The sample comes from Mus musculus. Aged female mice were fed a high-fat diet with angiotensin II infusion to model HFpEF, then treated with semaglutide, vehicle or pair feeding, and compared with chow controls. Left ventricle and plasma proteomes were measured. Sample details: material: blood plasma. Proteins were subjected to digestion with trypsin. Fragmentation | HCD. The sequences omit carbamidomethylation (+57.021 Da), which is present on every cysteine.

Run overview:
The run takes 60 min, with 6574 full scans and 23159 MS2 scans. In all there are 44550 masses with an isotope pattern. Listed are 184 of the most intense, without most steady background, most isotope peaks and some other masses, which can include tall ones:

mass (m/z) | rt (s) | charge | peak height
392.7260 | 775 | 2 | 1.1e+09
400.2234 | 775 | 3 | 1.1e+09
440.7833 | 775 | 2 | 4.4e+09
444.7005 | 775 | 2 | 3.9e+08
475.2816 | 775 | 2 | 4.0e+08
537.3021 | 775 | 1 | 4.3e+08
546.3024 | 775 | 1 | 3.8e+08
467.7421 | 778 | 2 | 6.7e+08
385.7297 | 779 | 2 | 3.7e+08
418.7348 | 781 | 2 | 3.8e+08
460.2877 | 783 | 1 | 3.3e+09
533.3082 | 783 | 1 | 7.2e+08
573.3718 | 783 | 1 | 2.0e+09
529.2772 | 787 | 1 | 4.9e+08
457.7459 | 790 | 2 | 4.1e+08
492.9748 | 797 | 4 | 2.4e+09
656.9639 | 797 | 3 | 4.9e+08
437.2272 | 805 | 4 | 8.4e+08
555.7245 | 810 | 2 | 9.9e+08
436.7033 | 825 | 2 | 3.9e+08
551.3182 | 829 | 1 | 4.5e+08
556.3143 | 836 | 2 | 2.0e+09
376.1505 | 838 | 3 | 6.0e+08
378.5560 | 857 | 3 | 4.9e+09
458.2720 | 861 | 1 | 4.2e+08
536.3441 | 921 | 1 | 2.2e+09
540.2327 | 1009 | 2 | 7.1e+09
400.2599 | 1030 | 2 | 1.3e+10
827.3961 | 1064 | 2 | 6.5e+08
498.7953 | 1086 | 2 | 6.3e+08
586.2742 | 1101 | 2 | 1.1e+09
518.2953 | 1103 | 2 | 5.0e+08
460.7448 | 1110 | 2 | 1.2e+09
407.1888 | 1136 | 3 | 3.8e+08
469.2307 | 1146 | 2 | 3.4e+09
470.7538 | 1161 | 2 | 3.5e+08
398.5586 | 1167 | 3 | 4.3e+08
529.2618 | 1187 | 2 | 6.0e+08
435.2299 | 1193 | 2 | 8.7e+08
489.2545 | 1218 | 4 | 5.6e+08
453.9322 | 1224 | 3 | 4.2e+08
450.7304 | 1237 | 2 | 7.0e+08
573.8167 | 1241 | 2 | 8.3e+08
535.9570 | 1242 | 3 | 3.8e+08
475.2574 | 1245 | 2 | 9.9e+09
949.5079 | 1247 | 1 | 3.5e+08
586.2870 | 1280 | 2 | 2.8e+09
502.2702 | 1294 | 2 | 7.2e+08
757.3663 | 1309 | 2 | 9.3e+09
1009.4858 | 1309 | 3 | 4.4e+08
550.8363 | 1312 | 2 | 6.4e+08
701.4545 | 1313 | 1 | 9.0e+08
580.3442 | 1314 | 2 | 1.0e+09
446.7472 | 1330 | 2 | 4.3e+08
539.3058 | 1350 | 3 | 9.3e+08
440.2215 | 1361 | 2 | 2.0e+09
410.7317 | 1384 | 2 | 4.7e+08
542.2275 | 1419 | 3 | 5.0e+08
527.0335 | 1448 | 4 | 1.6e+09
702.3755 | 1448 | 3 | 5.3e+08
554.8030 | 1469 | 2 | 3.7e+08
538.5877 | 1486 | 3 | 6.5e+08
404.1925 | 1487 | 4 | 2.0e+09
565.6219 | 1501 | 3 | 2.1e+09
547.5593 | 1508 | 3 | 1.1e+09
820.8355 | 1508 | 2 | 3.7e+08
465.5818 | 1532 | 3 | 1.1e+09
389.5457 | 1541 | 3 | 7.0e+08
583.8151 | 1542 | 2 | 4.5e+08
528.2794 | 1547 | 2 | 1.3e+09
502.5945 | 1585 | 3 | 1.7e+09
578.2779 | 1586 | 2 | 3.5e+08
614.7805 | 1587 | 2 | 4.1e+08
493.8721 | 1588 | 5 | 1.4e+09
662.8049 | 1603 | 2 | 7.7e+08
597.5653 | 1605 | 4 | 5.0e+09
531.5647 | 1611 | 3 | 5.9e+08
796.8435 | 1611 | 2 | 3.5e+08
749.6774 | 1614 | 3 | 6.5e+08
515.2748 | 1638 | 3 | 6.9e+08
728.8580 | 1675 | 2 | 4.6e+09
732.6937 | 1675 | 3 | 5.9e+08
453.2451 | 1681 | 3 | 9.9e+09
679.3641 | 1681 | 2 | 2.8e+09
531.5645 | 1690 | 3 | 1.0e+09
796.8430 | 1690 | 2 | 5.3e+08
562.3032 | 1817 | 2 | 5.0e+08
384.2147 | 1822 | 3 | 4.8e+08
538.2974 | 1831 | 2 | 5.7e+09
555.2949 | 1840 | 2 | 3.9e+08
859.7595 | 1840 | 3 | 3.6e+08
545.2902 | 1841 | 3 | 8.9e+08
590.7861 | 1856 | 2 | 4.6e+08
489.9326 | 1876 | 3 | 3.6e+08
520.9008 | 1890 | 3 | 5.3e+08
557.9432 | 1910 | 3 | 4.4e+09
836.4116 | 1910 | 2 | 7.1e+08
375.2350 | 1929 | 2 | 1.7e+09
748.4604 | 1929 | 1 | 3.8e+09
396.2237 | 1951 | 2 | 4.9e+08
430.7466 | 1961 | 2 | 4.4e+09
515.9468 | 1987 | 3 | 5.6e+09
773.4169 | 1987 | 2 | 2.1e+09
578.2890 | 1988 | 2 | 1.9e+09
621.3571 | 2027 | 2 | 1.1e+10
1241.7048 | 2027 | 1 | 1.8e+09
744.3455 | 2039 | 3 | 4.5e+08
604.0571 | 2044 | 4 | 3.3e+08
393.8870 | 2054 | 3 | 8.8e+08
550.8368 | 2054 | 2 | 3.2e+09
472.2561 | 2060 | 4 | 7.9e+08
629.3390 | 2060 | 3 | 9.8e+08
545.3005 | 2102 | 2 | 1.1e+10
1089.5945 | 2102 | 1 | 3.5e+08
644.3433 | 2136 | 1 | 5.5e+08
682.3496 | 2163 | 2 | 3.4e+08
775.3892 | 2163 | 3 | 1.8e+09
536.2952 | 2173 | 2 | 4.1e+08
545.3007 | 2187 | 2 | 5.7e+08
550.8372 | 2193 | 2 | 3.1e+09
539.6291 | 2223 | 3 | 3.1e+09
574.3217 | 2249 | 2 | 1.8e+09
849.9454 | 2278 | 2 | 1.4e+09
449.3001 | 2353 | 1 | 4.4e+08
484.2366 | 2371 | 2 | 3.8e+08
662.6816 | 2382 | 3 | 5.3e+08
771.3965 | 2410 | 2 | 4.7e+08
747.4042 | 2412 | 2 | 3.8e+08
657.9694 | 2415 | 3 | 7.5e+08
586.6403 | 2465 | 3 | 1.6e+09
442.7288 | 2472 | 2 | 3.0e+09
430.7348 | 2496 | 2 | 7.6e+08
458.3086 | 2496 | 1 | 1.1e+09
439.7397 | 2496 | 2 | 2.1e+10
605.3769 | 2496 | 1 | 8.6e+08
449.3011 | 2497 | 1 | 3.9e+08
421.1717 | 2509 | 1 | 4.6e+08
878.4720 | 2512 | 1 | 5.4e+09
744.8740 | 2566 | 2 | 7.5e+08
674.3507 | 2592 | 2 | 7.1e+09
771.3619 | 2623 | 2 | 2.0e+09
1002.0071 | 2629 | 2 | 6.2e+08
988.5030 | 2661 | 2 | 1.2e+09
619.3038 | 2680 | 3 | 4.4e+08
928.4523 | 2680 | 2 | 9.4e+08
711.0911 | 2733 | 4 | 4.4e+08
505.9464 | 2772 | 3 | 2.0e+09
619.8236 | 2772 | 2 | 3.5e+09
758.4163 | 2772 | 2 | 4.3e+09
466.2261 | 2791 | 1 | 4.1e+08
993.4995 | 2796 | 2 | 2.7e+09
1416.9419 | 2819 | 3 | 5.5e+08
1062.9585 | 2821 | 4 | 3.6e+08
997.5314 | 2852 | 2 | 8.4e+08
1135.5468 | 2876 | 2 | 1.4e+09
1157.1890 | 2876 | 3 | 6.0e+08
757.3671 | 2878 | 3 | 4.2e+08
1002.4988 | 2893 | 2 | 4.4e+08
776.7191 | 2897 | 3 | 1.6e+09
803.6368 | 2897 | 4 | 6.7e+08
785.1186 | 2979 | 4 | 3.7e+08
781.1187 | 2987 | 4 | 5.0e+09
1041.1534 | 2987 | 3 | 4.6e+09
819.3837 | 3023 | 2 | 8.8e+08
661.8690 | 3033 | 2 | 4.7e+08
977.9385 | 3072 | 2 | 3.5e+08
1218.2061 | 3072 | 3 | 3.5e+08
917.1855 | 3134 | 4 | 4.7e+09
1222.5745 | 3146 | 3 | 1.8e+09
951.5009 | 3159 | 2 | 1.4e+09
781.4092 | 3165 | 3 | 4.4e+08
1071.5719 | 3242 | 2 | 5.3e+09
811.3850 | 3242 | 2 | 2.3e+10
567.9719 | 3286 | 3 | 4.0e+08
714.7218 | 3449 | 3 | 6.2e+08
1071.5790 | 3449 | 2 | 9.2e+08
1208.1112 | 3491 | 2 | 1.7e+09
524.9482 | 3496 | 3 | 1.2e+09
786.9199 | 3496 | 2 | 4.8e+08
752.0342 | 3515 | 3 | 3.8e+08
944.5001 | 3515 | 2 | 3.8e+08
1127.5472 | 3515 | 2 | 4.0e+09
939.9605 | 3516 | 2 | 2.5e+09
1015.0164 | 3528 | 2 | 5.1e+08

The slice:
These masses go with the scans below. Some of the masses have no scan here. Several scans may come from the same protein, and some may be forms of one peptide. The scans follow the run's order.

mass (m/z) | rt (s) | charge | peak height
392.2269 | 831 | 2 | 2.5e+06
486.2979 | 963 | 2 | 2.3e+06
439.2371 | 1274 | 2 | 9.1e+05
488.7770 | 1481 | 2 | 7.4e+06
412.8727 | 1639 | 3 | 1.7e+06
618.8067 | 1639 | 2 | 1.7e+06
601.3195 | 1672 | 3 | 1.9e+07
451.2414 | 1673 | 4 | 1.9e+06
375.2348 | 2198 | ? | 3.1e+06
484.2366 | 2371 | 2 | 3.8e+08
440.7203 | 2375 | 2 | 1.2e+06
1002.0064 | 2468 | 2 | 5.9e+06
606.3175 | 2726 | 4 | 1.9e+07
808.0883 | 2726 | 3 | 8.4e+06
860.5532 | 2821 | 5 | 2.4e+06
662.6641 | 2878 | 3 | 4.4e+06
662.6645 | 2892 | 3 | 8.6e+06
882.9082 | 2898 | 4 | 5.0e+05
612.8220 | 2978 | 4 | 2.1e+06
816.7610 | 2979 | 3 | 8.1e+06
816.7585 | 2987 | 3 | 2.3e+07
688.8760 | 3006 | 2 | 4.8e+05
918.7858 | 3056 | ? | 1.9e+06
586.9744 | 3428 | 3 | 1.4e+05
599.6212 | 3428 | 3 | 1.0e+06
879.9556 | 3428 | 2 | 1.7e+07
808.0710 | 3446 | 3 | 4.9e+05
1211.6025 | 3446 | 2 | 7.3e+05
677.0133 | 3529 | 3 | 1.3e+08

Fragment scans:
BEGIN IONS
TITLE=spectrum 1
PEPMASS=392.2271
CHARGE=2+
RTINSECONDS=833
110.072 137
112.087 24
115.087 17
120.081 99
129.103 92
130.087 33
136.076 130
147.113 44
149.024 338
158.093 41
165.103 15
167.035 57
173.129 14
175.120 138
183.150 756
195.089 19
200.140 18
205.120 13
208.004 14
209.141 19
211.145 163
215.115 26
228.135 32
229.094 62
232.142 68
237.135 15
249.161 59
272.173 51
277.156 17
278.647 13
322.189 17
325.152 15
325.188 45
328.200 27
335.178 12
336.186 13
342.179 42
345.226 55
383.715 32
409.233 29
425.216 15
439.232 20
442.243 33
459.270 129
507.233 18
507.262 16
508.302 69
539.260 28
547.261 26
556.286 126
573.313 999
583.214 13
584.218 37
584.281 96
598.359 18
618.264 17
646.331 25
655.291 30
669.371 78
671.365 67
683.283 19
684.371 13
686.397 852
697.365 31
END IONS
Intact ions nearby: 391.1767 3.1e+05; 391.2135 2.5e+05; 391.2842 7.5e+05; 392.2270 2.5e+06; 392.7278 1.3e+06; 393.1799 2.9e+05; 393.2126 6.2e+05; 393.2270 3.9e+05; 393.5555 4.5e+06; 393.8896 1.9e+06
Possible peptides:
1) PLNNLGR (99%)
What each peak is: {"immonium R-NH3": 112.087, "y1-NH3": 158.093, "y1": 175.120, "a2": 183.150, "internal LN-CO": 200.140, "b2": 211.145, "y2-NH3": 215.115, "internal LN": 228.135, "internal NN": 229.094, "y2": 232.142, "y5-NH3^2": 278.647, "b3": 325.188, "y3-NH3": 328.200, "internal LNN": 342.179, "y3": 345.226, "precursor-NH3^2": 383.715, "b4": 439.232, "y4-NH3": 442.243, "y4": 459.270, "y5-NH3": 556.286, "y5": 573.313, "y6-NH3": 669.371, "y6": 686.397}

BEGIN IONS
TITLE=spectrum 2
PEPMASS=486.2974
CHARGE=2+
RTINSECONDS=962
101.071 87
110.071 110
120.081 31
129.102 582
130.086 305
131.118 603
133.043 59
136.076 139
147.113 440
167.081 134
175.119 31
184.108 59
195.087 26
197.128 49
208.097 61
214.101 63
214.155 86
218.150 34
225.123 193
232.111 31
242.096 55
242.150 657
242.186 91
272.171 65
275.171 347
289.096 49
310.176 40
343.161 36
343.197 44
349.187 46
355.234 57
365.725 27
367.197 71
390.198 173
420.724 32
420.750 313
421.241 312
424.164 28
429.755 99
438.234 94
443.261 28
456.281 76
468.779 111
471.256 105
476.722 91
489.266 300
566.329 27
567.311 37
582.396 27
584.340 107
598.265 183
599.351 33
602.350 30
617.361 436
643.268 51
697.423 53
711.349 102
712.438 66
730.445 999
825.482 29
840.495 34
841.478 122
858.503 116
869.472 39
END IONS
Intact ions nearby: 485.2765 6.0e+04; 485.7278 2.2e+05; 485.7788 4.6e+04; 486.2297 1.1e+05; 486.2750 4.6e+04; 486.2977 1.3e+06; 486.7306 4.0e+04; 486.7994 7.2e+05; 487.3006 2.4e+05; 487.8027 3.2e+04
Possible peptides:
1) LQLKVDGAK (99%)
What each peak is: {"immonium Q": 101.071, "y1-H2O": 129.102, "y1-NH3": 130.086, "y1": 147.113, "a2": 214.155, "y2": 218.150, "b2-NH3": 225.123, "b2": 242.150, "internal LK": 242.186, "y3": 275.171, "internal VDGA": 343.161, "internal KVD": 343.197, "b3": 355.234, "y7^2": 365.725, "y4": 390.198, "y8-H2O^2": 420.750, "y8-NH3^2": 421.241, "y8^2": 429.755, "internal LKVD": 456.281, "y5-H2O": 471.256, "y5": 489.266, "b5": 582.396, "y6-H2O": 599.351, "y6": 617.361, "b6": 697.423, "y7-H2O": 712.438, "y7": 730.445, "b8": 825.482, "y8-H2O": 840.495, "y8-NH3": 841.478, "y8": 858.503}
Likely also present: QMICAGYK (2+), giving y2 310.176, y3 367.197, y4 438.234, y5 598.265, y6 711.349

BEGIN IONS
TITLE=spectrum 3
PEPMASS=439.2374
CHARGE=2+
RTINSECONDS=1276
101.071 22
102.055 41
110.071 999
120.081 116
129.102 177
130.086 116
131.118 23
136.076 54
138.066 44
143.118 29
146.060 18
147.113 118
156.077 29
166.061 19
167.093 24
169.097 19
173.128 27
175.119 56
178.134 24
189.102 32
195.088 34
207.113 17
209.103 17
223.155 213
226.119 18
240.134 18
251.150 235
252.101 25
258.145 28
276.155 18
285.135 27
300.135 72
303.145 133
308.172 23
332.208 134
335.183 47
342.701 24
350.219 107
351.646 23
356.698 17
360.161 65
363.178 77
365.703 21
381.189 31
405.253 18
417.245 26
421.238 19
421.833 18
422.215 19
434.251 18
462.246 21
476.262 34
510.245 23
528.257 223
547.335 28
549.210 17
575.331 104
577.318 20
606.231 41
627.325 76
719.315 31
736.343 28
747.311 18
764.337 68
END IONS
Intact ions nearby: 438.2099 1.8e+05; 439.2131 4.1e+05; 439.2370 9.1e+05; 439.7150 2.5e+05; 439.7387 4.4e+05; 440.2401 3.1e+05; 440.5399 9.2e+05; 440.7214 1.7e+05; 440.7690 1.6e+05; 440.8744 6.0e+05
Possible peptides:
1) HLVPGAHF (90%)
What each peak is: {"immonium H": 110.071, "immonium F": 120.081, "internal AH": 209.103, "a2": 223.155, "internal PGA": 226.119, "b2": 251.150, "y2-H2O": 285.135, "y2": 303.145, "b3-H2O": 332.208, "b3": 350.219, "b7^2": 356.698, "internal PGAH": 363.178, "y5": 528.257, "a6": 547.335, "b6": 575.331, "y6": 627.325}

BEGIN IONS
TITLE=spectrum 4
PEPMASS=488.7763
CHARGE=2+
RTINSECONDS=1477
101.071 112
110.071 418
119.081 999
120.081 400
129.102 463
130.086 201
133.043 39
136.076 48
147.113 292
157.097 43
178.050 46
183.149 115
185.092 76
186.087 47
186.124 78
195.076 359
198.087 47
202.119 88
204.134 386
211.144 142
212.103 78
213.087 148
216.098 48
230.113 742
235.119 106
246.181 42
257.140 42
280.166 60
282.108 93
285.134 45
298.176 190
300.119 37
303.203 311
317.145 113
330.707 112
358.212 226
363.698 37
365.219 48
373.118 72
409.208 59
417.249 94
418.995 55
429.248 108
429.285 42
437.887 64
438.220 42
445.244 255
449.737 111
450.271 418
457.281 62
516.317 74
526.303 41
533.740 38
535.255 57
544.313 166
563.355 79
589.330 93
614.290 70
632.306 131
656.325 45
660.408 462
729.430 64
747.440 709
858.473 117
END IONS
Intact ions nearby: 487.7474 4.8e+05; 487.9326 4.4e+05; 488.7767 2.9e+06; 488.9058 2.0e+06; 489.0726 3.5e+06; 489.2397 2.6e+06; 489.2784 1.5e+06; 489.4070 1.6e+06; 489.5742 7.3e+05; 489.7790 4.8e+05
Possible peptides:
1) TQSPIFVGK (50%)
2) TQSPLFVGK (50%)
What each peak is (first sequence): {"immonium Q": 101.071, "immonium F": 120.081, "y1-H2O": 129.102, "y1-NH3": 130.086, "y1": 147.113, "internal VG": 157.097, "internal PI-CO": 183.149, "internal SP": 185.092, "y2-H2O": 186.124, "internal QS-H2O": 198.087, "a2": 202.119, "y2": 204.134, "internal PI": 211.144, "b2-H2O": 212.103, "b2-NH3": 213.087, "internal QS": 216.098, "b2": 230.113, "internal SPI-H2O": 280.166, "internal SPI": 298.176, "b3-NH3": 300.119, "y3": 303.203, "b3": 317.145, "y6^2": 330.707, "internal PIF": 358.212, "y7-H2O^2": 365.219, "internal IFVG": 417.249, "y8-H2O^2": 429.248, "internal SPIF": 445.244, "y4": 450.271, "internal PIFV": 457.281, "y5": 563.355, "y6": 660.408, "y7-H2O": 729.430, "y7": 747.440, "y8-NH3": 858.473}

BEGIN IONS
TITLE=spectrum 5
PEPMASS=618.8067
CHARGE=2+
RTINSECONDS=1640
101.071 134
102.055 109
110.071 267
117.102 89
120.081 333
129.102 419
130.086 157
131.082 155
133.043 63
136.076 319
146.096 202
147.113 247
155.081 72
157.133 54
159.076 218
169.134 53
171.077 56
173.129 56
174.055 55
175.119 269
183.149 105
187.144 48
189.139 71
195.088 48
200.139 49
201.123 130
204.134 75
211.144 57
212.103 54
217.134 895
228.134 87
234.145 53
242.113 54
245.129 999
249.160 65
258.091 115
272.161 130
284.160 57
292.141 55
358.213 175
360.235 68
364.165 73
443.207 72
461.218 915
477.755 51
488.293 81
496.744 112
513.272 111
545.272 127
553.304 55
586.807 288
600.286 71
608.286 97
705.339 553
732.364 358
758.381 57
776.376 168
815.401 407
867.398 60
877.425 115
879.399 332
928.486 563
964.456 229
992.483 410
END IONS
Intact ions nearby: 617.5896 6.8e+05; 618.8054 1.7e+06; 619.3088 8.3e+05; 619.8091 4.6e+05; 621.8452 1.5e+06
Possible peptides: unknown

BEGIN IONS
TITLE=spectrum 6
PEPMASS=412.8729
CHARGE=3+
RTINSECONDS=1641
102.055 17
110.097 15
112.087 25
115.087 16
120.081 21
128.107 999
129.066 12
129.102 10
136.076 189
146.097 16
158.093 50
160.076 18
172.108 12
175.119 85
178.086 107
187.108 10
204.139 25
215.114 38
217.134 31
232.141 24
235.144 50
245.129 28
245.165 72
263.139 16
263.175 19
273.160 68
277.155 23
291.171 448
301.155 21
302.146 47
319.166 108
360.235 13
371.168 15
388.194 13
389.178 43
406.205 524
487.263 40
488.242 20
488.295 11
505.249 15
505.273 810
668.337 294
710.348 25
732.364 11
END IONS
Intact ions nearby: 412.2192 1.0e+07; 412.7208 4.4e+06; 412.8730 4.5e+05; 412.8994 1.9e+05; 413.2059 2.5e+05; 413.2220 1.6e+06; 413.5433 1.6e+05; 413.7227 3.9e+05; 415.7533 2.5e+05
Possible peptides:
1) [+26.0157]-FALM[+15.9949]DEQGKR (35%)
What each peak is: {"immonium E": 102.055, "immonium R-NH3": 112.087, "immonium F": 120.081, "a1": 146.097, "y1-NH3": 158.093, "y3-NH3^2": 172.108, "y1": 175.119, "a2": 217.134, "b2": 245.129, "y3": 360.235, "y4": 488.295, "b4": 505.249, "y6": 732.364}

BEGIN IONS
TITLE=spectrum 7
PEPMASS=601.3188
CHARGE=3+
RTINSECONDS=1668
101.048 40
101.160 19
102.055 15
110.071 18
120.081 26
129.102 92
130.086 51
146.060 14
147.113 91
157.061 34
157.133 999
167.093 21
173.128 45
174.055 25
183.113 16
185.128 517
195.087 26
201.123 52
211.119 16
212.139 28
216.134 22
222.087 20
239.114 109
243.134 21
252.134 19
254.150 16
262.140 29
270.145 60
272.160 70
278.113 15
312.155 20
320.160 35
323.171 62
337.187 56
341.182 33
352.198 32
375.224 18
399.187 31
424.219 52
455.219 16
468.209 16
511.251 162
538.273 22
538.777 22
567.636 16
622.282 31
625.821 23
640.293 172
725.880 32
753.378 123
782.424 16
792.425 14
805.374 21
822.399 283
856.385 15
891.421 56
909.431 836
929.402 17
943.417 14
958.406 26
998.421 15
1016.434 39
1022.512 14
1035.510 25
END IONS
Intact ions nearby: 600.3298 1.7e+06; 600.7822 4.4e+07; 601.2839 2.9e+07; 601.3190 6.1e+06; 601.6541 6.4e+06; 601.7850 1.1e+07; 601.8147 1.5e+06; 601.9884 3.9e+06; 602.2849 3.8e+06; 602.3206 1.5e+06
Possible peptides:
1) THISISKDQFQAALDK (90%)
What each peak is: {"immonium H": 110.071, "immonium F": 120.081, "y1-H2O": 129.102, "y1-NH3": 130.086, "y1": 147.113, "a2": 211.119, "b2": 239.114, "y2": 262.140, "b3": 352.198, "y3": 375.224, "y15^3": 567.636, "y11^2": 625.821, "y13^2": 725.880, "y14^2": 782.424, "y7": 792.425, "y9": 1035.510}

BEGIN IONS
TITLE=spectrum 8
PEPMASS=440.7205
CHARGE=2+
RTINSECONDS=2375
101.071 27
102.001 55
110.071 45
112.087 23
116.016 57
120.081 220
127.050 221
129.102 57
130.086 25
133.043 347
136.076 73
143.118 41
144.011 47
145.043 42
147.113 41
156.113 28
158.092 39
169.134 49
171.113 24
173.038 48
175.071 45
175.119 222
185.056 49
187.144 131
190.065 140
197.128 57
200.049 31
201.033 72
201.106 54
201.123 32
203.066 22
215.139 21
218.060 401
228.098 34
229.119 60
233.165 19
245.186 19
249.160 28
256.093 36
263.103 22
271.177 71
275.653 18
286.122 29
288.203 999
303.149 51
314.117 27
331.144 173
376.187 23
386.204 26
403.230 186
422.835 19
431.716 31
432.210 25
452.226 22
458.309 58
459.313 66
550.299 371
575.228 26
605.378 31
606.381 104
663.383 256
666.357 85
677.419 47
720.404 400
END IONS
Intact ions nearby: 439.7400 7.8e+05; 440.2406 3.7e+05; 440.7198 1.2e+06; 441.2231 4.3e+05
Possible peptides:
1) CGLFDLR (99%)
What each peak is: {"immonium R-NH3": 112.087, "immonium F": 120.081, "a1": 133.043, "internal GL-CO": 143.118, "y1-NH3": 158.092, "internal GL": 171.113, "y1": 175.119, "a2": 190.065, "b2-H2O": 200.049, "internal DL-CO": 201.123, "b2": 218.060, "internal DL": 229.119, "internal FD": 263.103, "y2-NH3": 271.177, "y4^2": 275.653, "y2": 288.203, "a3": 303.149, "b3": 331.144, "internal LFD": 376.187, "y3-NH3": 386.204, "y3": 403.230, "precursor-H2O^2": 431.716, "precursor-NH3^2": 432.210, "y4": 550.299, "b5-H2O": 575.228, "y5": 663.383, "y6": 720.404}

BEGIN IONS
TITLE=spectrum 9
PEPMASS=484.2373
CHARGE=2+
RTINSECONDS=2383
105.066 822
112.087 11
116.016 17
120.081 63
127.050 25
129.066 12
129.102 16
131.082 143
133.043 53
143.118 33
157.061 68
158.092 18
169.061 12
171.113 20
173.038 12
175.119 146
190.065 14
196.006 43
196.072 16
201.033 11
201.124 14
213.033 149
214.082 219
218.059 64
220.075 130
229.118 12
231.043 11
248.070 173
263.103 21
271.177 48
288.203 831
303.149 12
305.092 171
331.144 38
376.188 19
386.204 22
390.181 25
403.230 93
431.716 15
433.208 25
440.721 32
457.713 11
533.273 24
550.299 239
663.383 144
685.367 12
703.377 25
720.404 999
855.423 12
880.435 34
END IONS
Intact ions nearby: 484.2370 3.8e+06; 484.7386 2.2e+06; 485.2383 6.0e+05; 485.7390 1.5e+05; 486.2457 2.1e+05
Relative to scan 8, the neutral mass is about 87.03 Da heavier. Recurring here: that scan's y1, y2, y3, y4, y5 and y6. Shifted by that mass: scan 8's b2 to 305.092 (b3 here).
Possible peptides:
1) SCGLFDLR (99%)
What each peak is: {"immonium R-NH3": 112.087, "immonium F": 120.081, "immonium C(cam)": 133.043, "internal GL-CO": 143.118, "y1-NH3": 158.092, "internal GL": 171.113, "y1": 175.119, "internal CG-CO": 190.065, "internal DL-CO": 201.124, "internal CG": 218.059, "a2": 220.075, "internal DL": 229.118, "b2": 248.070, "internal FD": 263.103, "y2-NH3": 271.177, "y2": 288.203, "b3": 305.092, "internal CGL": 331.144, "internal LFD": 376.188, "y3-NH3": 386.204, "y3": 403.230, "y7-H2O^2": 431.716, "internal GLFD": 433.208, "y7^2": 440.721, "y4-NH3": 533.273, "y4": 550.299, "y5": 663.383, "y6-NH3": 703.377, "y6": 720.404, "y7": 880.435}

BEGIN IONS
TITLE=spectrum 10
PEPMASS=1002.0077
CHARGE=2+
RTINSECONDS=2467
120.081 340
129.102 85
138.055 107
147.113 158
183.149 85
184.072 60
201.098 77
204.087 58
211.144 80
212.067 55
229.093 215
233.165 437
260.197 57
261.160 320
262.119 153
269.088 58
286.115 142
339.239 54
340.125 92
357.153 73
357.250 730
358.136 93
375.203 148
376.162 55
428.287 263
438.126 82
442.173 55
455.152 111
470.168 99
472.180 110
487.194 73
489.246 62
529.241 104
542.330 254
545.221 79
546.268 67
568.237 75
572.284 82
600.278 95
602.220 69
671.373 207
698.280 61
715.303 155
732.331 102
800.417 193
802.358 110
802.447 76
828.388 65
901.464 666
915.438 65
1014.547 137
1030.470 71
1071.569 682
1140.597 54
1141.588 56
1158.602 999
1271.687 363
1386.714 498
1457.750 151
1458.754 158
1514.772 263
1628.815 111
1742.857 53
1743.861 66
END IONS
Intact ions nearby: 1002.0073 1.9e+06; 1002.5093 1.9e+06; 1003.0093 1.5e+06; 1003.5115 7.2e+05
Possible peptides:
1) IFNNGADLSGITEENAPLK (99%)
What each peak is: {"immonium F": 120.081, "y1-H2O": 129.102, "y1": 147.113, "internal PL-CO": 183.149, "internal NN-CO": 201.098, "internal PL": 211.144, "internal NN": 229.093, "a2": 233.165, "y2": 260.197, "b2": 261.160, "internal FN": 262.119, "internal NNG": 286.115, "y3-H2O": 339.239, "internal NNGA": 357.153, "y3": 357.250, "internal NGAD": 358.136, "b3": 375.203, "internal FNN": 376.162, "y4": 428.287, "b4": 489.246, "b5-NH3": 529.241, "y5": 542.330, "b5": 546.268, "b6-NH3": 600.278, "y6": 671.373, "b7-NH3": 715.303, "b7": 732.331, "y7": 800.417, "b8-NH3": 828.388, "y8": 901.464, "y9": 1014.547, "y10": 1071.569, "y11-H2O": 1140.597, "y11": 1158.602, "y12": 1271.687, "y13": 1386.714, "y14": 1457.750, "y14+i": 1458.754, "y15": 1514.772, "y16": 1628.815, "y17": 1742.857, "y17+i": 1743.861}

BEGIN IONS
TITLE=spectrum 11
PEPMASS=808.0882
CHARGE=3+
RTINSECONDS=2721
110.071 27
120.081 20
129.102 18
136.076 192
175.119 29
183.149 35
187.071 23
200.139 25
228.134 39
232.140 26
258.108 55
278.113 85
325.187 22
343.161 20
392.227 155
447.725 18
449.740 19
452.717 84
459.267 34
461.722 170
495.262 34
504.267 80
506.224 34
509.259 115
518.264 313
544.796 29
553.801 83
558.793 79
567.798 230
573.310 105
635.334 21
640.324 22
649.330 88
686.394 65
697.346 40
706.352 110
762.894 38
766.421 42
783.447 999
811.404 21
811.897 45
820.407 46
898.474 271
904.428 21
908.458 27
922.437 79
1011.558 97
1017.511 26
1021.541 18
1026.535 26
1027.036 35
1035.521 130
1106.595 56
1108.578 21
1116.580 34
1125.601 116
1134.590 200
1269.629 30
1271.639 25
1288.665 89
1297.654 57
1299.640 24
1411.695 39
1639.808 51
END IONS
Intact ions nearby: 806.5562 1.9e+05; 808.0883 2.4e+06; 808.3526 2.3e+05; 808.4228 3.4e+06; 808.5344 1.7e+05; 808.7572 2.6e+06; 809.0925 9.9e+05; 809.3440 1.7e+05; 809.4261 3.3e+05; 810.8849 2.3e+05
Against scan 1, the neutral mass is about 1638.80 Da heavier. Shared peaks include scan 1's y1, y2, y4, y5 and y6.
Possible peptides:
1) EGAIHREELVYNLDPLNNLGR (99%)
What each peak is: {"immonium H": 110.071, "immonium Y": 136.076, "y1": 175.119, "b2": 187.071, "internal NL-CO": 200.139, "internal NL": 228.134, "y2": 232.140, "b3": 258.108, "internal YN": 278.113, "internal PLN": 325.187, "internal NLD": 343.161, "y7^2": 392.227, "y8^2": 449.740, "b8-H2O^2": 452.717, "y4": 459.267, "b8^2": 461.722, "internal YNLD": 506.224, "b9-H2O^2": 509.259, "b9^2": 518.264, "b10-H2O^2": 558.793, "b10^2": 567.798, "y5": 573.310, "b11-H2O^2": 640.324, "b11^2": 649.330, "y6": 686.394, "b12-H2O^2": 697.346, "b12^2": 706.352, "b13^2": 762.894, "y7-NH3": 766.421, "y7": 783.447, "b14-H2O^2": 811.404, "b14-NH3^2": 811.897, "b14^2": 820.407, "y8": 898.474, "b8-H2O": 904.428, "b8": 922.437, "y9": 1011.558, "b9-H2O": 1017.511, "y17^2": 1026.535, "y17^2+i": 1027.036, "b9": 1035.521, "a10": 1106.595, "y10-NH3": 1108.578, "b10-H2O": 1116.580, "y10": 1125.601, "b10": 1134.590, "y11-NH3": 1271.639, "y11": 1288.665, "b11": 1297.654, "b12": 1411.695, "b14": 1639.808}

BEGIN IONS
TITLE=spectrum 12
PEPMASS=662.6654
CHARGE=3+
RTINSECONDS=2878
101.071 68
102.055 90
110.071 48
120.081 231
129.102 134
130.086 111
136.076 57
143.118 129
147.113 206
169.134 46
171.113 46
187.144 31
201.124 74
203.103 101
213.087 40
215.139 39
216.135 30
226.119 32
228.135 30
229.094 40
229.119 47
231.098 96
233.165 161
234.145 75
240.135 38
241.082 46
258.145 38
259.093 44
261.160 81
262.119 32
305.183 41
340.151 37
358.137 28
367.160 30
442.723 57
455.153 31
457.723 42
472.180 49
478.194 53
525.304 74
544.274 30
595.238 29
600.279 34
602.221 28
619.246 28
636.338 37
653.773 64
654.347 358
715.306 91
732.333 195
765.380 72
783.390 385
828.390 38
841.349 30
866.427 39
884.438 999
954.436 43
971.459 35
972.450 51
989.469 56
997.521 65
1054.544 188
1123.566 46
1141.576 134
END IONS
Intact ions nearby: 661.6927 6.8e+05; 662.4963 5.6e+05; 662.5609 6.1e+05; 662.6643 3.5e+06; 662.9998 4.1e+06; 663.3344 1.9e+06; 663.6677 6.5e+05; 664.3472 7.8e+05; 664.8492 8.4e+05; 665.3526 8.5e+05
Compared with scan 10, the neutral mass is about 17.03 Da lighter. Shared peaks include scan 10's b2, b7 and y1. Moved by the same mass: scan 10's y5 to 525.304, y6 to 654.347, y7 to 783.390, y8 to 884.438, y9 to 997.521.
Possible peptides:
1) IFNNGADLSGITEEN[-17.0265]APLK (70%)
What each peak is: {"immonium E": 102.055, "immonium F": 120.081, "y1-H2O": 129.102, "y1-NH3": 130.086, "internal GI-CO": 143.118, "y1": 147.113, "internal GI": 171.113, "internal IT-CO": 187.144, "internal LS": 201.124, "internal TE-CO": 203.103, "internal TE-H2O": 213.087, "internal IT": 215.139, "internal NN": 229.094, "internal DL": 229.119, "internal TE": 231.098, "a2": 233.165, "internal LSG-H2O": 240.135, "internal EE-H2O": 241.082, "internal LSG": 258.145, "internal EE": 259.093, "b2": 261.160, "internal FN": 262.119, "internal NGAD": 358.137, "y8^2": 442.723, "y5": 525.304, "b6-NH3": 600.279, "y6-H2O": 636.338, "y6": 654.347, "b7-NH3": 715.306, "b7": 732.333, "y7-H2O": 765.380, "y7": 783.390, "b8-NH3": 828.390, "y8-H2O": 866.427, "y8": 884.438, "b10-H2O": 971.459, "b10-NH3": 972.450, "b10": 989.469, "y9": 997.521, "y10": 1054.544, "y11-H2O": 1123.566, "y11": 1141.576}

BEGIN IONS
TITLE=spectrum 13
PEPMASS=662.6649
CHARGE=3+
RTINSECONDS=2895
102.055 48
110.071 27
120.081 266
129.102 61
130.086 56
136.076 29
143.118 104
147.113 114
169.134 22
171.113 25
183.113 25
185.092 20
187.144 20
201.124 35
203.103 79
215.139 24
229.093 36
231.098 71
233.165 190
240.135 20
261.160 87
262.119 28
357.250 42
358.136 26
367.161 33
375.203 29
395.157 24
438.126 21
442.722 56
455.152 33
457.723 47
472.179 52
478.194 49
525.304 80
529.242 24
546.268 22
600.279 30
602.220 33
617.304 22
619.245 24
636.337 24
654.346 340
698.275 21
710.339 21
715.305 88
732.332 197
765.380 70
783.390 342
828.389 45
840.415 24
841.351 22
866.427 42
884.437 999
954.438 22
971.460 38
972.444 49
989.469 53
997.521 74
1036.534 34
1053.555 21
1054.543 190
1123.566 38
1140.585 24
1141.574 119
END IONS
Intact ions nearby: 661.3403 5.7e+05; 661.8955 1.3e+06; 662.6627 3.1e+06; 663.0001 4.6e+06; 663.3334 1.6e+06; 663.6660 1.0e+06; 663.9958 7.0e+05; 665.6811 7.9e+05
Against scan 10, this peptide measures about 17.03 Da lighter. Recurring here: that scan's b2, b3, b5, b7, y1 and y3. Moved by the same mass: scan 10's y5 to 525.304, y6 to 654.346, y7 to 783.390, y8 to 884.437, y9 to 997.521.
Possible peptides:
1) IFNNGADLSGITEEN[-17.0265]APLK (75%)
What each peak is: {"immonium E": 102.055, "immonium F": 120.081, "y1-H2O": 129.102, "y1-NH3": 130.086, "internal GI-CO": 143.118, "y1": 147.113, "internal GI": 171.113, "internal LS-H2O": 183.113, "internal IT-CO": 187.144, "internal LS": 201.124, "internal TE-CO": 203.103, "internal IT": 215.139, "internal NN": 229.093, "internal TE": 231.098, "a2": 233.165, "b2": 261.160, "internal FN": 262.119, "y3": 357.250, "internal NGAD": 358.136, "b3": 375.203, "internal EN[-17.0265]AP": 395.157, "y8^2": 442.722, "y5": 525.304, "b5-NH3": 529.242, "b5": 546.268, "b6-NH3": 600.279, "b6": 617.304, "y6-H2O": 636.337, "y6": 654.346, "b7-NH3": 715.305, "b7": 732.332, "y7-H2O": 765.380, "y7": 783.390, "b8-NH3": 828.389, "y8-H2O": 866.427, "y8": 884.437, "b10-H2O": 971.460, "b10-NH3": 972.444, "b10": 989.469, "y9": 997.521, "y10-H2O": 1036.534, "y10": 1054.543, "y11-H2O": 1123.566, "y11": 1141.574}

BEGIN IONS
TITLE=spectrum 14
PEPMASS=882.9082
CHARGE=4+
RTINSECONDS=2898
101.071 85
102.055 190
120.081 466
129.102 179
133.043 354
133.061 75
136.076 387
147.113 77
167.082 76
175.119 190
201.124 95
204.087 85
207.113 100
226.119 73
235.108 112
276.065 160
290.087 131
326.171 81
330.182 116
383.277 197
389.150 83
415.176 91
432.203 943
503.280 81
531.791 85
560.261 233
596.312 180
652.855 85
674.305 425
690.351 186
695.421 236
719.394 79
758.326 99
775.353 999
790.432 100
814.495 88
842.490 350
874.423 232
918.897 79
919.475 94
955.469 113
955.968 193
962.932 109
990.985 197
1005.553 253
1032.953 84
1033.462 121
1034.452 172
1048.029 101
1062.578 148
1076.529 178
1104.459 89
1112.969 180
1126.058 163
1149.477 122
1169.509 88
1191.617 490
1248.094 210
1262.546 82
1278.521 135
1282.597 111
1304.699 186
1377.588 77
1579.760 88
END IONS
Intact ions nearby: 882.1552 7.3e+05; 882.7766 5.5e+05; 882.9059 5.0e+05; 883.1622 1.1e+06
Possible peptides:
1) LLRPSQFYGELCDLSDKEVEDCVTNQPCR (99%)
What each peak is: {"immonium Q": 101.071, "immonium E": 102.055, "immonium F": 120.081, "immonium C(cam)": 133.043, "immonium Y": 136.076, "y1": 175.119, "internal LS": 201.124, "internal QP": 226.119, "internal CD": 276.065, "b3": 383.277, "internal LCD": 389.150, "y3-NH3": 415.176, "y3": 432.203, "b8^2": 503.280, "b9^2": 531.791, "y4": 560.261, "b10^2": 596.312, "b11^2": 652.855, "y5": 674.305, "b6": 695.421, "y6-NH3": 758.326, "y6": 775.353, "a7": 814.495, "b7": 842.490, "y7": 874.423, "y15^2": 918.897, "b8": 1005.553, "y17^2": 1032.953, "y17^2+i": 1033.462, "y8": 1034.452, "b9": 1062.578, "b18^2": 1076.529, "y18-NH3^2": 1104.459, "y18^2": 1112.969, "b19^2": 1126.058, "y9": 1149.477, "y19^2": 1169.509, "b10": 1191.617, "b21^2": 1248.094, "y21^2": 1262.546, "y10": 1278.521, "b11": 1304.699, "y11": 1377.588, "b13": 1579.760}

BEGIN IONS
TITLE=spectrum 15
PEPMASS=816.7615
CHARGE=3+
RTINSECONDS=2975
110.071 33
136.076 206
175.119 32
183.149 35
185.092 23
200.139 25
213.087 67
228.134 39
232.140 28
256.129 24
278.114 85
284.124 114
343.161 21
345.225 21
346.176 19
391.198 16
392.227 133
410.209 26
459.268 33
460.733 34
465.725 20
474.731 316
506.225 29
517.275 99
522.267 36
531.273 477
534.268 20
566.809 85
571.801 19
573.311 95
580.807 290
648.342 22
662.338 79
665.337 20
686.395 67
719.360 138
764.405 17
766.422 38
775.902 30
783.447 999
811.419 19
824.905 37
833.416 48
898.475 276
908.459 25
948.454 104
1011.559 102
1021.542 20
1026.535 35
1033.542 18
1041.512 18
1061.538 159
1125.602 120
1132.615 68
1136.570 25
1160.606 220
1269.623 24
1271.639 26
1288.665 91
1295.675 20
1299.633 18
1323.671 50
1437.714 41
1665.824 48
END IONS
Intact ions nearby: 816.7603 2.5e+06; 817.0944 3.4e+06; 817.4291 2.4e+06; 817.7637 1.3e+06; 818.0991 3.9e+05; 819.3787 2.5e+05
Against scan 11, this peptide measures about 26.02 Da heavier. The peaks in common include that scan's y6, y7, y7^2, y8, y9, y10, y11 and y17^2. Moved by the same mass, divided by the ion's charge: that scan's b2 to 213.087, b3 to 284.124, b8 to 948.454, b8^2 to 474.731, b9 to 1061.538.
Possible peptides:
1) [+26.0157]-EGAIHREELVYNLDPLNNLGR (85%)
What each peak is: {"immonium H": 110.071, "immonium Y": 136.076, "y1": 175.119, "a2": 185.092, "internal NL-CO": 200.139, "b2": 213.087, "internal NL": 228.134, "y2": 232.140, "a3": 256.129, "internal YN": 278.114, "b3": 284.124, "internal NLD": 343.161, "y3": 345.225, "internal YNL": 391.198, "y7^2": 392.227, "b7^2": 410.209, "y4": 459.268, "b8-H2O^2": 465.725, "b8^2": 474.731, "internal YNLD": 506.225, "b9-H2O^2": 522.267, "b9^2": 531.273, "b5": 534.268, "b10-H2O^2": 571.801, "y5": 573.311, "b10^2": 580.807, "b11^2": 662.338, "y6": 686.395, "b12^2": 719.360, "y7-NH3": 766.422, "b13^2": 775.902, "y7": 783.447, "b14-NH3^2": 824.905, "b14^2": 833.416, "y8": 898.475, "b8": 948.454, "y9": 1011.559, "y17^2": 1026.535, "a9": 1033.542, "b9": 1061.538, "y10": 1125.602, "a10": 1132.615, "b10": 1160.606, "y11-NH3": 1271.639, "y11": 1288.665, "a11": 1295.675, "b11": 1323.671, "b12": 1437.714, "b14": 1665.824}

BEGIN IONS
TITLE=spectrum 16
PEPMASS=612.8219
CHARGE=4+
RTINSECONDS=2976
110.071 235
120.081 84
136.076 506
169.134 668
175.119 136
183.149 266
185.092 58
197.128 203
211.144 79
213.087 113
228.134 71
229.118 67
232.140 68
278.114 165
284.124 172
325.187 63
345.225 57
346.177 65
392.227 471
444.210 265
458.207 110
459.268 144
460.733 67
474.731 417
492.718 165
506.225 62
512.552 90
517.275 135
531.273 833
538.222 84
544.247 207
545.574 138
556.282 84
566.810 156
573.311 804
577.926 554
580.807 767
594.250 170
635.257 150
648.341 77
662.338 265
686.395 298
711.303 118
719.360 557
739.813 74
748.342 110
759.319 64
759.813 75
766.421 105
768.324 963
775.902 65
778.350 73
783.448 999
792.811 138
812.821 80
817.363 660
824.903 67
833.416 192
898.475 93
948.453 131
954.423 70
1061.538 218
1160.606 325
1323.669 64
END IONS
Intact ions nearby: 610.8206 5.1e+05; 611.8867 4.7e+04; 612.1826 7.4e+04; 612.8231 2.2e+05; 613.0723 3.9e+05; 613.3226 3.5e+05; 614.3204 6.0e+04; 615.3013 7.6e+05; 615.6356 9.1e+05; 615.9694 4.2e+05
The same neutral mass as scan 15, at another charge and at about the same time. The peaks in common include that scan's y2, y3, y4, y5, y6, y7, y7^2 and y8.
Possible peptides:
1) [+26.0157]-EGAIHREELVYNLDPLNNLGR (85%)
What each peak is: {"immonium H": 110.071, "immonium Y": 136.076, "y1": 175.119, "internal PL-CO": 183.149, "a2": 185.092, "internal PL": 211.144, "b2": 213.087, "internal NL": 228.134, "internal LD": 229.118, "y2": 232.140, "internal YN": 278.114, "b3": 284.124, "internal PLN": 325.187, "y3": 345.225, "y7^2": 392.227, "y4": 459.268, "b8^2": 474.731, "internal YNLD": 506.225, "b9^2": 531.273, "y5-NH3": 556.282, "y5": 573.311, "b10^2": 580.807, "b11^2": 662.338, "y6": 686.395, "b12^2": 719.360, "y7-NH3": 766.421, "b13^2": 775.902, "y7": 783.448, "b14-NH3^2": 824.903, "b14^2": 833.416, "y8": 898.475, "b8": 948.453, "b9": 1061.538, "b10": 1160.606, "b11": 1323.669}

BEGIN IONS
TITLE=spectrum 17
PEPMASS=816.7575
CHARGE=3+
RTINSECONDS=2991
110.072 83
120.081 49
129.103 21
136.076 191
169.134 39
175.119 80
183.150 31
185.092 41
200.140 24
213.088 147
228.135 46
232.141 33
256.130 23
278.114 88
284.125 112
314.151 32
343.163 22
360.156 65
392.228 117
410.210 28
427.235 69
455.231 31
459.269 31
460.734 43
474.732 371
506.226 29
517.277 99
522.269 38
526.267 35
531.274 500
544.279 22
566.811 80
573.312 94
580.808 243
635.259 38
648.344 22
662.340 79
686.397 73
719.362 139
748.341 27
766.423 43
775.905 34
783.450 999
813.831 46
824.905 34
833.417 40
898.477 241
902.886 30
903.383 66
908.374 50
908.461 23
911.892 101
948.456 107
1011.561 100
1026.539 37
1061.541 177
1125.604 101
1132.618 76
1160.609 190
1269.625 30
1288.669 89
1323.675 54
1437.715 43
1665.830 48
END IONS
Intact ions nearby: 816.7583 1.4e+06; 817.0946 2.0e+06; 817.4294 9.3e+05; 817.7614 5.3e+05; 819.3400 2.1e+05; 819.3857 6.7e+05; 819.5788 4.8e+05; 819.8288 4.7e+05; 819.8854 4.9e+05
The same neutral mass as scan 16, in a different charge state and at about the same time. The peaks in common include scan 16's y1, y2, y4, y5, y6, y7, y7^2 and y8.
Possible peptides:
1) [+26.0157]-EGAIHREELVYNLDPLNNLGR (85%)
What each peak is: {"immonium H": 110.072, "immonium Y": 136.076, "y1": 175.119, "a2": 185.092, "internal NL-CO": 200.140, "b2": 213.088, "internal NL": 228.135, "y2": 232.141, "a3": 256.130, "internal YN": 278.114, "b3": 284.125, "internal NLD": 343.163, "y7^2": 392.228, "b7^2": 410.210, "y4": 459.269, "b8^2": 474.732, "internal YNLD": 506.226, "b9-H2O^2": 522.269, "b9^2": 531.274, "y5": 573.312, "b10^2": 580.808, "b11^2": 662.340, "y6": 686.397, "b12^2": 719.362, "y7-NH3": 766.423, "b13^2": 775.905, "y7": 783.450, "b14-NH3^2": 824.905, "b14^2": 833.417, "y8": 898.477, "b8": 948.456, "y9": 1011.561, "y17^2": 1026.539, "b9": 1061.541, "y10": 1125.604, "a10": 1132.618, "b10": 1160.609, "y11": 1288.669, "b11": 1323.675, "b12": 1437.715, "b14": 1665.830}

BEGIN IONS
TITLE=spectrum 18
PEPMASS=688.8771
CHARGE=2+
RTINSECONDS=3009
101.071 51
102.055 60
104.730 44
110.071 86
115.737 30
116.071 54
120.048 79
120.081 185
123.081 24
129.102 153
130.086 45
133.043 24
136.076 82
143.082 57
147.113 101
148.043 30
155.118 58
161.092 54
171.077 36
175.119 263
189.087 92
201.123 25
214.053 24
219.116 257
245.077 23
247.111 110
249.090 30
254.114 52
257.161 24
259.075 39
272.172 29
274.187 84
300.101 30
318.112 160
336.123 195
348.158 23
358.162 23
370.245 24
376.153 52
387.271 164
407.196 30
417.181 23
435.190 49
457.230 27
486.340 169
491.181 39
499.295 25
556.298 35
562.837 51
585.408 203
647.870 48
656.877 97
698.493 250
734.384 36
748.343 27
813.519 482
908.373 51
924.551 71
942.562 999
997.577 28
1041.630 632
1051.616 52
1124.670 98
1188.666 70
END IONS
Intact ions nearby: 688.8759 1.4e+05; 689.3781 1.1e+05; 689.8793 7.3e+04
Possible peptides:
1) STM[+15.9949]VEDLVVLVR (99%)
What each peak is: {"immonium E": 102.055, "a2": 161.092, "b2-H2O": 171.077, "y1": 175.119, "b2": 189.087, "internal M[+15.9949]V-CO": 219.116, "internal ED": 245.077, "internal M[+15.9949]V": 247.111, "internal TM[+15.9949]": 249.090, "y2-NH3": 257.161, "y2": 274.187, "b3-H2O": 318.112, "b3": 336.123, "internal TM[+15.9949]V": 348.158, "internal EDL": 358.162, "y3-NH3": 370.245, "internal M[+15.9949]VE": 376.153, "y3": 387.271, "a4": 407.196, "b4-H2O": 417.181, "b4": 435.190, "internal VEDL": 457.230, "y4": 486.340, "internal M[+15.9949]VED": 491.181, "y5": 585.408, "precursor-CH4SO^2": 656.877, "y6": 698.493, "y7": 813.519, "y8-H2O": 924.551, "y8": 942.562, "y9": 1041.630, "y10-CH4SO": 1124.670, "y10": 1188.666}

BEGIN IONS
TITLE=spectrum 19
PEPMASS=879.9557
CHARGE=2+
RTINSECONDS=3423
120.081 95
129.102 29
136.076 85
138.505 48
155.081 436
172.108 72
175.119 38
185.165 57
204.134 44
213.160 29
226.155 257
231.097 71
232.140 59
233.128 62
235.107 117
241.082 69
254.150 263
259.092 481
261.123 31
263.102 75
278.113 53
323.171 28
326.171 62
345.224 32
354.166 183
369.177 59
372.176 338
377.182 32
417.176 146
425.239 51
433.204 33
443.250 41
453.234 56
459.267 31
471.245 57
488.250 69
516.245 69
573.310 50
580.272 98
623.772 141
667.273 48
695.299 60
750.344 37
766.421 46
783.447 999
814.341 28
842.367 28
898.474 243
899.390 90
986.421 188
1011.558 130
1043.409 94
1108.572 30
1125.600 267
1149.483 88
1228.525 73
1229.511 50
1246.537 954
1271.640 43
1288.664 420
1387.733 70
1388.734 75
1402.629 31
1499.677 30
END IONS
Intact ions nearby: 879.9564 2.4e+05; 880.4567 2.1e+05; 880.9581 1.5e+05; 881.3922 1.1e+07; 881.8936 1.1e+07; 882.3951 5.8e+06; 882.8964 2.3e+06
Relative to scan 11, the neutral mass is about 663.35 Da lighter. Recurring here: scan 11's y2, y4, y5, y7, y8, y9, y10 and y11. Shifted by that mass: that scan's b8 to 259.092 (b2 here), b9 to 372.176 (b3 here), b10 to 471.245 (b4 here).
Possible peptides:
1) EELVYNLDPLNNLGR (99%)
What each peak is: {"immonium Y": 136.076, "y1": 175.119, "internal LV-CO": 185.165, "internal LV": 213.160, "a2": 231.097, "y2": 232.140, "b2-H2O": 241.082, "b2": 259.092, "internal YN": 278.113, "internal LDP": 326.171, "y3": 345.224, "b3-H2O": 354.166, "b3": 372.176, "internal VYN": 377.182, "a4": 443.250, "b4-H2O": 453.234, "y4": 459.267, "b4": 471.245, "y5": 573.310, "y7-NH3": 766.421, "y7": 783.447, "y8": 898.474, "y9": 1011.558, "y10-NH3": 1108.572, "y10": 1125.600, "y11-NH3": 1271.640, "y11": 1288.664, "y12": 1387.733, "y12+i": 1388.734}

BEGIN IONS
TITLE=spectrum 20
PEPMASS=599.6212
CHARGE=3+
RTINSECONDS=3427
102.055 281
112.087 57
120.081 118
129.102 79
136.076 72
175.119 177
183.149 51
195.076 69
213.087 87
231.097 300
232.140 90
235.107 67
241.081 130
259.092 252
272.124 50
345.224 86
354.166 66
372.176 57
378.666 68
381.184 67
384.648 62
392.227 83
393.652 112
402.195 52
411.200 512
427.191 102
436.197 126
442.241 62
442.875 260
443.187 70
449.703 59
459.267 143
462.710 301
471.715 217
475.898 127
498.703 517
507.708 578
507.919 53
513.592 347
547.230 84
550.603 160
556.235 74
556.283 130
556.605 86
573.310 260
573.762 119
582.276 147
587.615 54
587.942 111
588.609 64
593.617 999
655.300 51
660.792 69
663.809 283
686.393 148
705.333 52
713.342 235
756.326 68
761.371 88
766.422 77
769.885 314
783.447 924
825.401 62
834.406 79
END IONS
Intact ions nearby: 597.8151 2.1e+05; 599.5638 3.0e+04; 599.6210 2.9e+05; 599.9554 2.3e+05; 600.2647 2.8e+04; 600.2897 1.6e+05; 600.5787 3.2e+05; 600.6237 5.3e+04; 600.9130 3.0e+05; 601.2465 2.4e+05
Relative to scan 19, this peptide measures about 37.94 Da heavier. Recurring here: that scan's b2, b3, y1, y2, y3, y4, y5 and y7.
Possible peptides:
1) EELVYNLDPLNNLGR plus a calcium ion in place of two protons (+37.947 Da), site not determined (90%)
What each peak is: {"a1": 102.055, "immonium R-NH3": 112.087, "immonium Y": 136.076, "y1": 175.119, "a2": 231.097, "y2": 232.140, "b2-H2O": 241.081, "b2": 259.092, "y3": 345.224, "b3-H2O": 354.166, "b3": 372.176, "y7^2": 392.227, "y4-NH3": 442.241, "y4": 459.267, "y12^3": 475.898, "y13^3": 513.592, "y5-NH3": 556.283, "y14^3": 556.605, "y5": 573.310, "y10-NH3^2": 573.762, "y10^2": 582.276, "precursor-H2O^3": 593.617, "y11-NH3^2": 655.300, "y11^2": 663.809, "y6": 686.393, "y12^2": 713.342, "y13-NH3^2": 761.371, "y7-NH3": 766.422, "y13^2": 769.885, "y7": 783.447, "y14-H2O^2": 825.401, "y14^2": 834.406}

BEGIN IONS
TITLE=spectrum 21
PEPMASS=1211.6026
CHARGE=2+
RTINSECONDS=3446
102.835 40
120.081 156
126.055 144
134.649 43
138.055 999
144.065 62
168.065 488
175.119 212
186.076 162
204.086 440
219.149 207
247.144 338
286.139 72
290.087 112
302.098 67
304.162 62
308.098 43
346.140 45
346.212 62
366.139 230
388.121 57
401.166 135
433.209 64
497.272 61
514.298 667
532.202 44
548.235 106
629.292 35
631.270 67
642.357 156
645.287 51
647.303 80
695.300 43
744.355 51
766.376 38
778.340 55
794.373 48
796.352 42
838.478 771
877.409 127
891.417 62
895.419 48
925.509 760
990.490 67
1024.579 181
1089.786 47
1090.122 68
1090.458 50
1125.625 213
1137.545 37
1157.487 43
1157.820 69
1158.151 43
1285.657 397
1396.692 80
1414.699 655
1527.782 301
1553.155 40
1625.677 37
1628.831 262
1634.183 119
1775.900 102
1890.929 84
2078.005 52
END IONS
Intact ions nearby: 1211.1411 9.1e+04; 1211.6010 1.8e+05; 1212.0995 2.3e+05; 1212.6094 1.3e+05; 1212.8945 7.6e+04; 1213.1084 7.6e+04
Possible peptides:
1) VFVGEDFTIECTVSPVQPLER (99%)
What each peak is: {"immonium F": 120.081, "y1": 175.119, "a2": 219.149, "b2": 247.144, "internal VGE": 286.139, "internal GED": 302.098, "y2": 304.162, "b3": 346.212, "internal VGED": 401.166, "internal FVGE": 433.209, "y4-NH3": 497.272, "y4": 514.298, "b6-H2O": 629.292, "y5": 642.357, "b6": 647.303, "a7": 766.376, "b7": 794.373, "y7": 838.478, "b8-H2O": 877.409, "b8": 895.419, "y8": 925.509, "b9-H2O": 990.490, "y9": 1024.579, "y10": 1125.625, "b10": 1137.545, "y11": 1285.657, "y12-H2O": 1396.692, "y12": 1414.699, "y13": 1527.782, "y14": 1628.831, "y15": 1775.900, "y16": 1890.929}

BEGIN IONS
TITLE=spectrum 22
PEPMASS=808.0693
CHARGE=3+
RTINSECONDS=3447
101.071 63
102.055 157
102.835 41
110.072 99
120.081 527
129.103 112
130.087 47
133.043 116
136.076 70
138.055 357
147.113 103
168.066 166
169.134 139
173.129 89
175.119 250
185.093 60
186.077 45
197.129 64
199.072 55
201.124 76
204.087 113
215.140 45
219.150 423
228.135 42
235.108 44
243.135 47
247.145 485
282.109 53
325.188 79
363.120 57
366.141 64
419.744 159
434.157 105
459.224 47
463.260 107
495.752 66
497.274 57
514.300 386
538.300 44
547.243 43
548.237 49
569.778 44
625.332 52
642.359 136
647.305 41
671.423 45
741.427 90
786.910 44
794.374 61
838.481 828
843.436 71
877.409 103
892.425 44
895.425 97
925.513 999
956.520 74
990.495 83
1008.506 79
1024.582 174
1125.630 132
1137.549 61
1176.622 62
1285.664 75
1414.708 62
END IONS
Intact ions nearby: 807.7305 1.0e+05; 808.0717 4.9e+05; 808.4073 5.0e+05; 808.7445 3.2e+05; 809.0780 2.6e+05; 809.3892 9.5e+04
The same neutral mass as scan 21, in a different charge state and at about the same time. The peaks in common include scan 21's y4, y5, y7, y8, y9, y10, y11 and y12.
Possible peptides:
1) VFVGEDFTIECTVSPVQPLER (99%)
What each peak is: {"immonium Q": 101.071, "immonium E": 102.055, "immonium F": 120.081, "immonium C(cam)": 133.043, "internal PV-CO": 169.134, "internal TV-CO": 173.129, "y1": 175.119, "internal SP": 185.093, "internal PV": 197.129, "internal TV": 201.124, "internal TI": 215.140, "a2": 219.150, "internal VQ": 228.135, "internal IE": 243.135, "b2": 247.145, "internal PVQ": 325.188, "y7^2": 419.744, "y8^2": 463.260, "y4-NH3": 497.274, "y4": 514.300, "y5-NH3": 625.332, "y5": 642.359, "b6": 647.305, "y6": 741.427, "b7": 794.374, "y7": 838.481, "b8-H2O": 877.409, "b8": 895.425, "y8": 925.513, "b9-H2O": 990.495, "b9": 1008.506, "y9": 1024.582, "y10": 1125.630, "b10": 1137.549, "y11": 1285.664, "y12": 1414.708}

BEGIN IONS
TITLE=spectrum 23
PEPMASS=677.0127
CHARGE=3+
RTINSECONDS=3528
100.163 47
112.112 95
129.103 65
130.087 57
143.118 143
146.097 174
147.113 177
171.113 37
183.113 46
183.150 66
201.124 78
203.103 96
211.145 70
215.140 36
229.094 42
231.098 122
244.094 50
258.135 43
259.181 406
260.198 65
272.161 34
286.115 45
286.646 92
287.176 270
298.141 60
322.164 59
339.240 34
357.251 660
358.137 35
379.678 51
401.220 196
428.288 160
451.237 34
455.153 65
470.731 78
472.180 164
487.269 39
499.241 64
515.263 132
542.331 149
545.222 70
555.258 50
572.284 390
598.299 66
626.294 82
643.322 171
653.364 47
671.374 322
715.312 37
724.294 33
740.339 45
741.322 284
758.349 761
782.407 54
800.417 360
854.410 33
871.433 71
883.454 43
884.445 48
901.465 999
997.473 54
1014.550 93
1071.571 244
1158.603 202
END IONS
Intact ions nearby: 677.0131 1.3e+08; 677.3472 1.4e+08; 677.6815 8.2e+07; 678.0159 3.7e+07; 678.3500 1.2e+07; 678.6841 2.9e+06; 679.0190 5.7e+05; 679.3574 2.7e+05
Compared with scan 10, this peptide measures about 26.02 Da heavier. Shared peaks include scan 10's y4, y5, y6, y7, y8, y9, y10 and y11. Moved by the same mass: scan 10's b2 to 287.176, b3 to 401.220, b4 to 515.263, b5 to 572.284, b7 to 758.349.
Possible peptides:
1) [+26.0157]-IFNNGADLSGITEENAPLK (80%)
What each peak is: {"a1": 112.112, "y1-H2O": 129.103, "y1-NH3": 130.087, "internal GI-CO": 143.118, "y1": 147.113, "internal GI": 171.113, "internal LS-H2O": 183.113, "internal PL-CO": 183.150, "internal LS": 201.124, "internal TE-CO": 203.103, "internal PL": 211.145, "internal IT": 215.140, "internal NN": 229.094, "internal TE": 231.098, "internal EN": 244.094, "a2": 259.181, "y2": 260.198, "internal GIT": 272.161, "internal NNG": 286.115, "b2": 287.176, "y3-H2O": 339.240, "y3": 357.251, "internal NGAD": 358.137, "b3": 401.220, "y4": 428.288, "y8^2": 451.237, "a4": 487.269, "b4": 515.263, "y5": 542.331, "b5-NH3": 555.258, "b5": 572.284, "b6-NH3": 626.294, "b6": 643.322, "y6-H2O": 653.364, "y6": 671.374, "b7-H2O": 740.339, "b7-NH3": 741.322, "b7": 758.349, "y7-H2O": 782.407, "y7": 800.417, "b8-NH3": 854.410, "b8": 871.433, "y8-H2O": 883.454, "y8-NH3": 884.445, "y8": 901.465, "b10-H2O": 997.473, "y9": 1014.550, "y10": 1071.571, "y11": 1158.603}

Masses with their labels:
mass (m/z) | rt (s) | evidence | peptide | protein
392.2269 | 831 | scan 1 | PLNNLGR | C4b
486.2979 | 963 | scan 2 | LQLKVDGAK | C4b
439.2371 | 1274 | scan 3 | HLVPGAHF | C4b (or a close relative)
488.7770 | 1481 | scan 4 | TQSPIFVGK (I or L uncertain) | Serpina1c (or a close relative)
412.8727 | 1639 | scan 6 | [+26.0157]-FALM[+15.9949]DEQGKR (only a guess) | C4b (or a close relative), if the peptide is right
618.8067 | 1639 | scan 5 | not assigned | -
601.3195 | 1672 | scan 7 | THISISKDQFQAALDK | C4b (or a close relative)
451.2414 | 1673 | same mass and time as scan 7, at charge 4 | THISISKDQFQAALDK | C4b (or a close relative)
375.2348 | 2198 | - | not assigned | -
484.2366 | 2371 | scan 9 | SCGLFDLR | C4b (or a close relative)
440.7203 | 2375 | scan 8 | CGLFDLR | C4b (or a close relative)
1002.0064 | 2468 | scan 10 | IFNNGADLSGITEENAPLK | Serpina1c (or a close relative)
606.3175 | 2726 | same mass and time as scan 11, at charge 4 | EGAIHREELVYNLDPLNNLGR | C4b
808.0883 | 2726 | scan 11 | EGAIHREELVYNLDPLNNLGR | C4b
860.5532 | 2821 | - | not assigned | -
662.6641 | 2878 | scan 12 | IFNNGADLSGITEEN[-17.0265]APLK (uncertain) | Serpina1c (or a close relative), if the peptide is right
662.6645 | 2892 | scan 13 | IFNNGADLSGITEEN[-17.0265]APLK (uncertain) | Serpina1c (or a close relative), if the peptide is right
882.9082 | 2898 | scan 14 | LLRPSQFYGELCDLSDKEVEDCVTNQPCR | C8b
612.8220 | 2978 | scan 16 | [+26.0157]-EGAIHREELVYNLDPLNNLGR | C4b
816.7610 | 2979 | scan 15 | [+26.0157]-EGAIHREELVYNLDPLNNLGR | C4b
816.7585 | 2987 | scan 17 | [+26.0157]-EGAIHREELVYNLDPLNNLGR | C4b
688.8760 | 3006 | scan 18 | STM[+15.9949]VEDLVVLVR | C8b
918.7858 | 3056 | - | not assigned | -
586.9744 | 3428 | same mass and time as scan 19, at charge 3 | EELVYNLDPLNNLGR | C4b
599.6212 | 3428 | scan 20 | EELVYNLDPLNNLGR with a calcium ion in place of two protons (+37.947 Da) (unlocalised) | C4b
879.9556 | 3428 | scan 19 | EELVYNLDPLNNLGR | C4b
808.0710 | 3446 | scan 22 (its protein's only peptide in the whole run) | VFVGEDFTIECTVSPVQPLER | Icam2 (rests on one peptide)
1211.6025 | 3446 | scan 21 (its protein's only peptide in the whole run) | VFVGEDFTIECTVSPVQPLER | Icam2 (rests on one peptide)
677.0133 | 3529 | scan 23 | [+26.0157]-IFNNGADLSGITEENAPLK (uncertain) | Serpina1c (or a close relative), if the peptide is right

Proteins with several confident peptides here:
- Scans 1, 2, 3, 7, 8, 9, 11, 15, 16, 17, 19 and 20: 8 peptides of Complement C4-B (C4b, P01029). These scans cover residues 94-101, 308-323, 375-382, 569-577 and 932-952 of its 1738 residues. 4 of the peptides could also come from a close relative. Scan 6 may belong here too.
- Scans 4 and 10: 2 peptides of Alpha-1-antitrypsin 1-3 (Serpina1c, Q00896). These scans cover residues 329-347 and 398-406 of its 412 residues. Each could also come from a close relative. Scans 12, 13 and 23 may belong here too.
- Scans 14 and 18: 2 peptides of Complement component C8 beta chain (C8b, Q8BH35). These scans cover residues 88-116 and 416-427 of its 589 residues.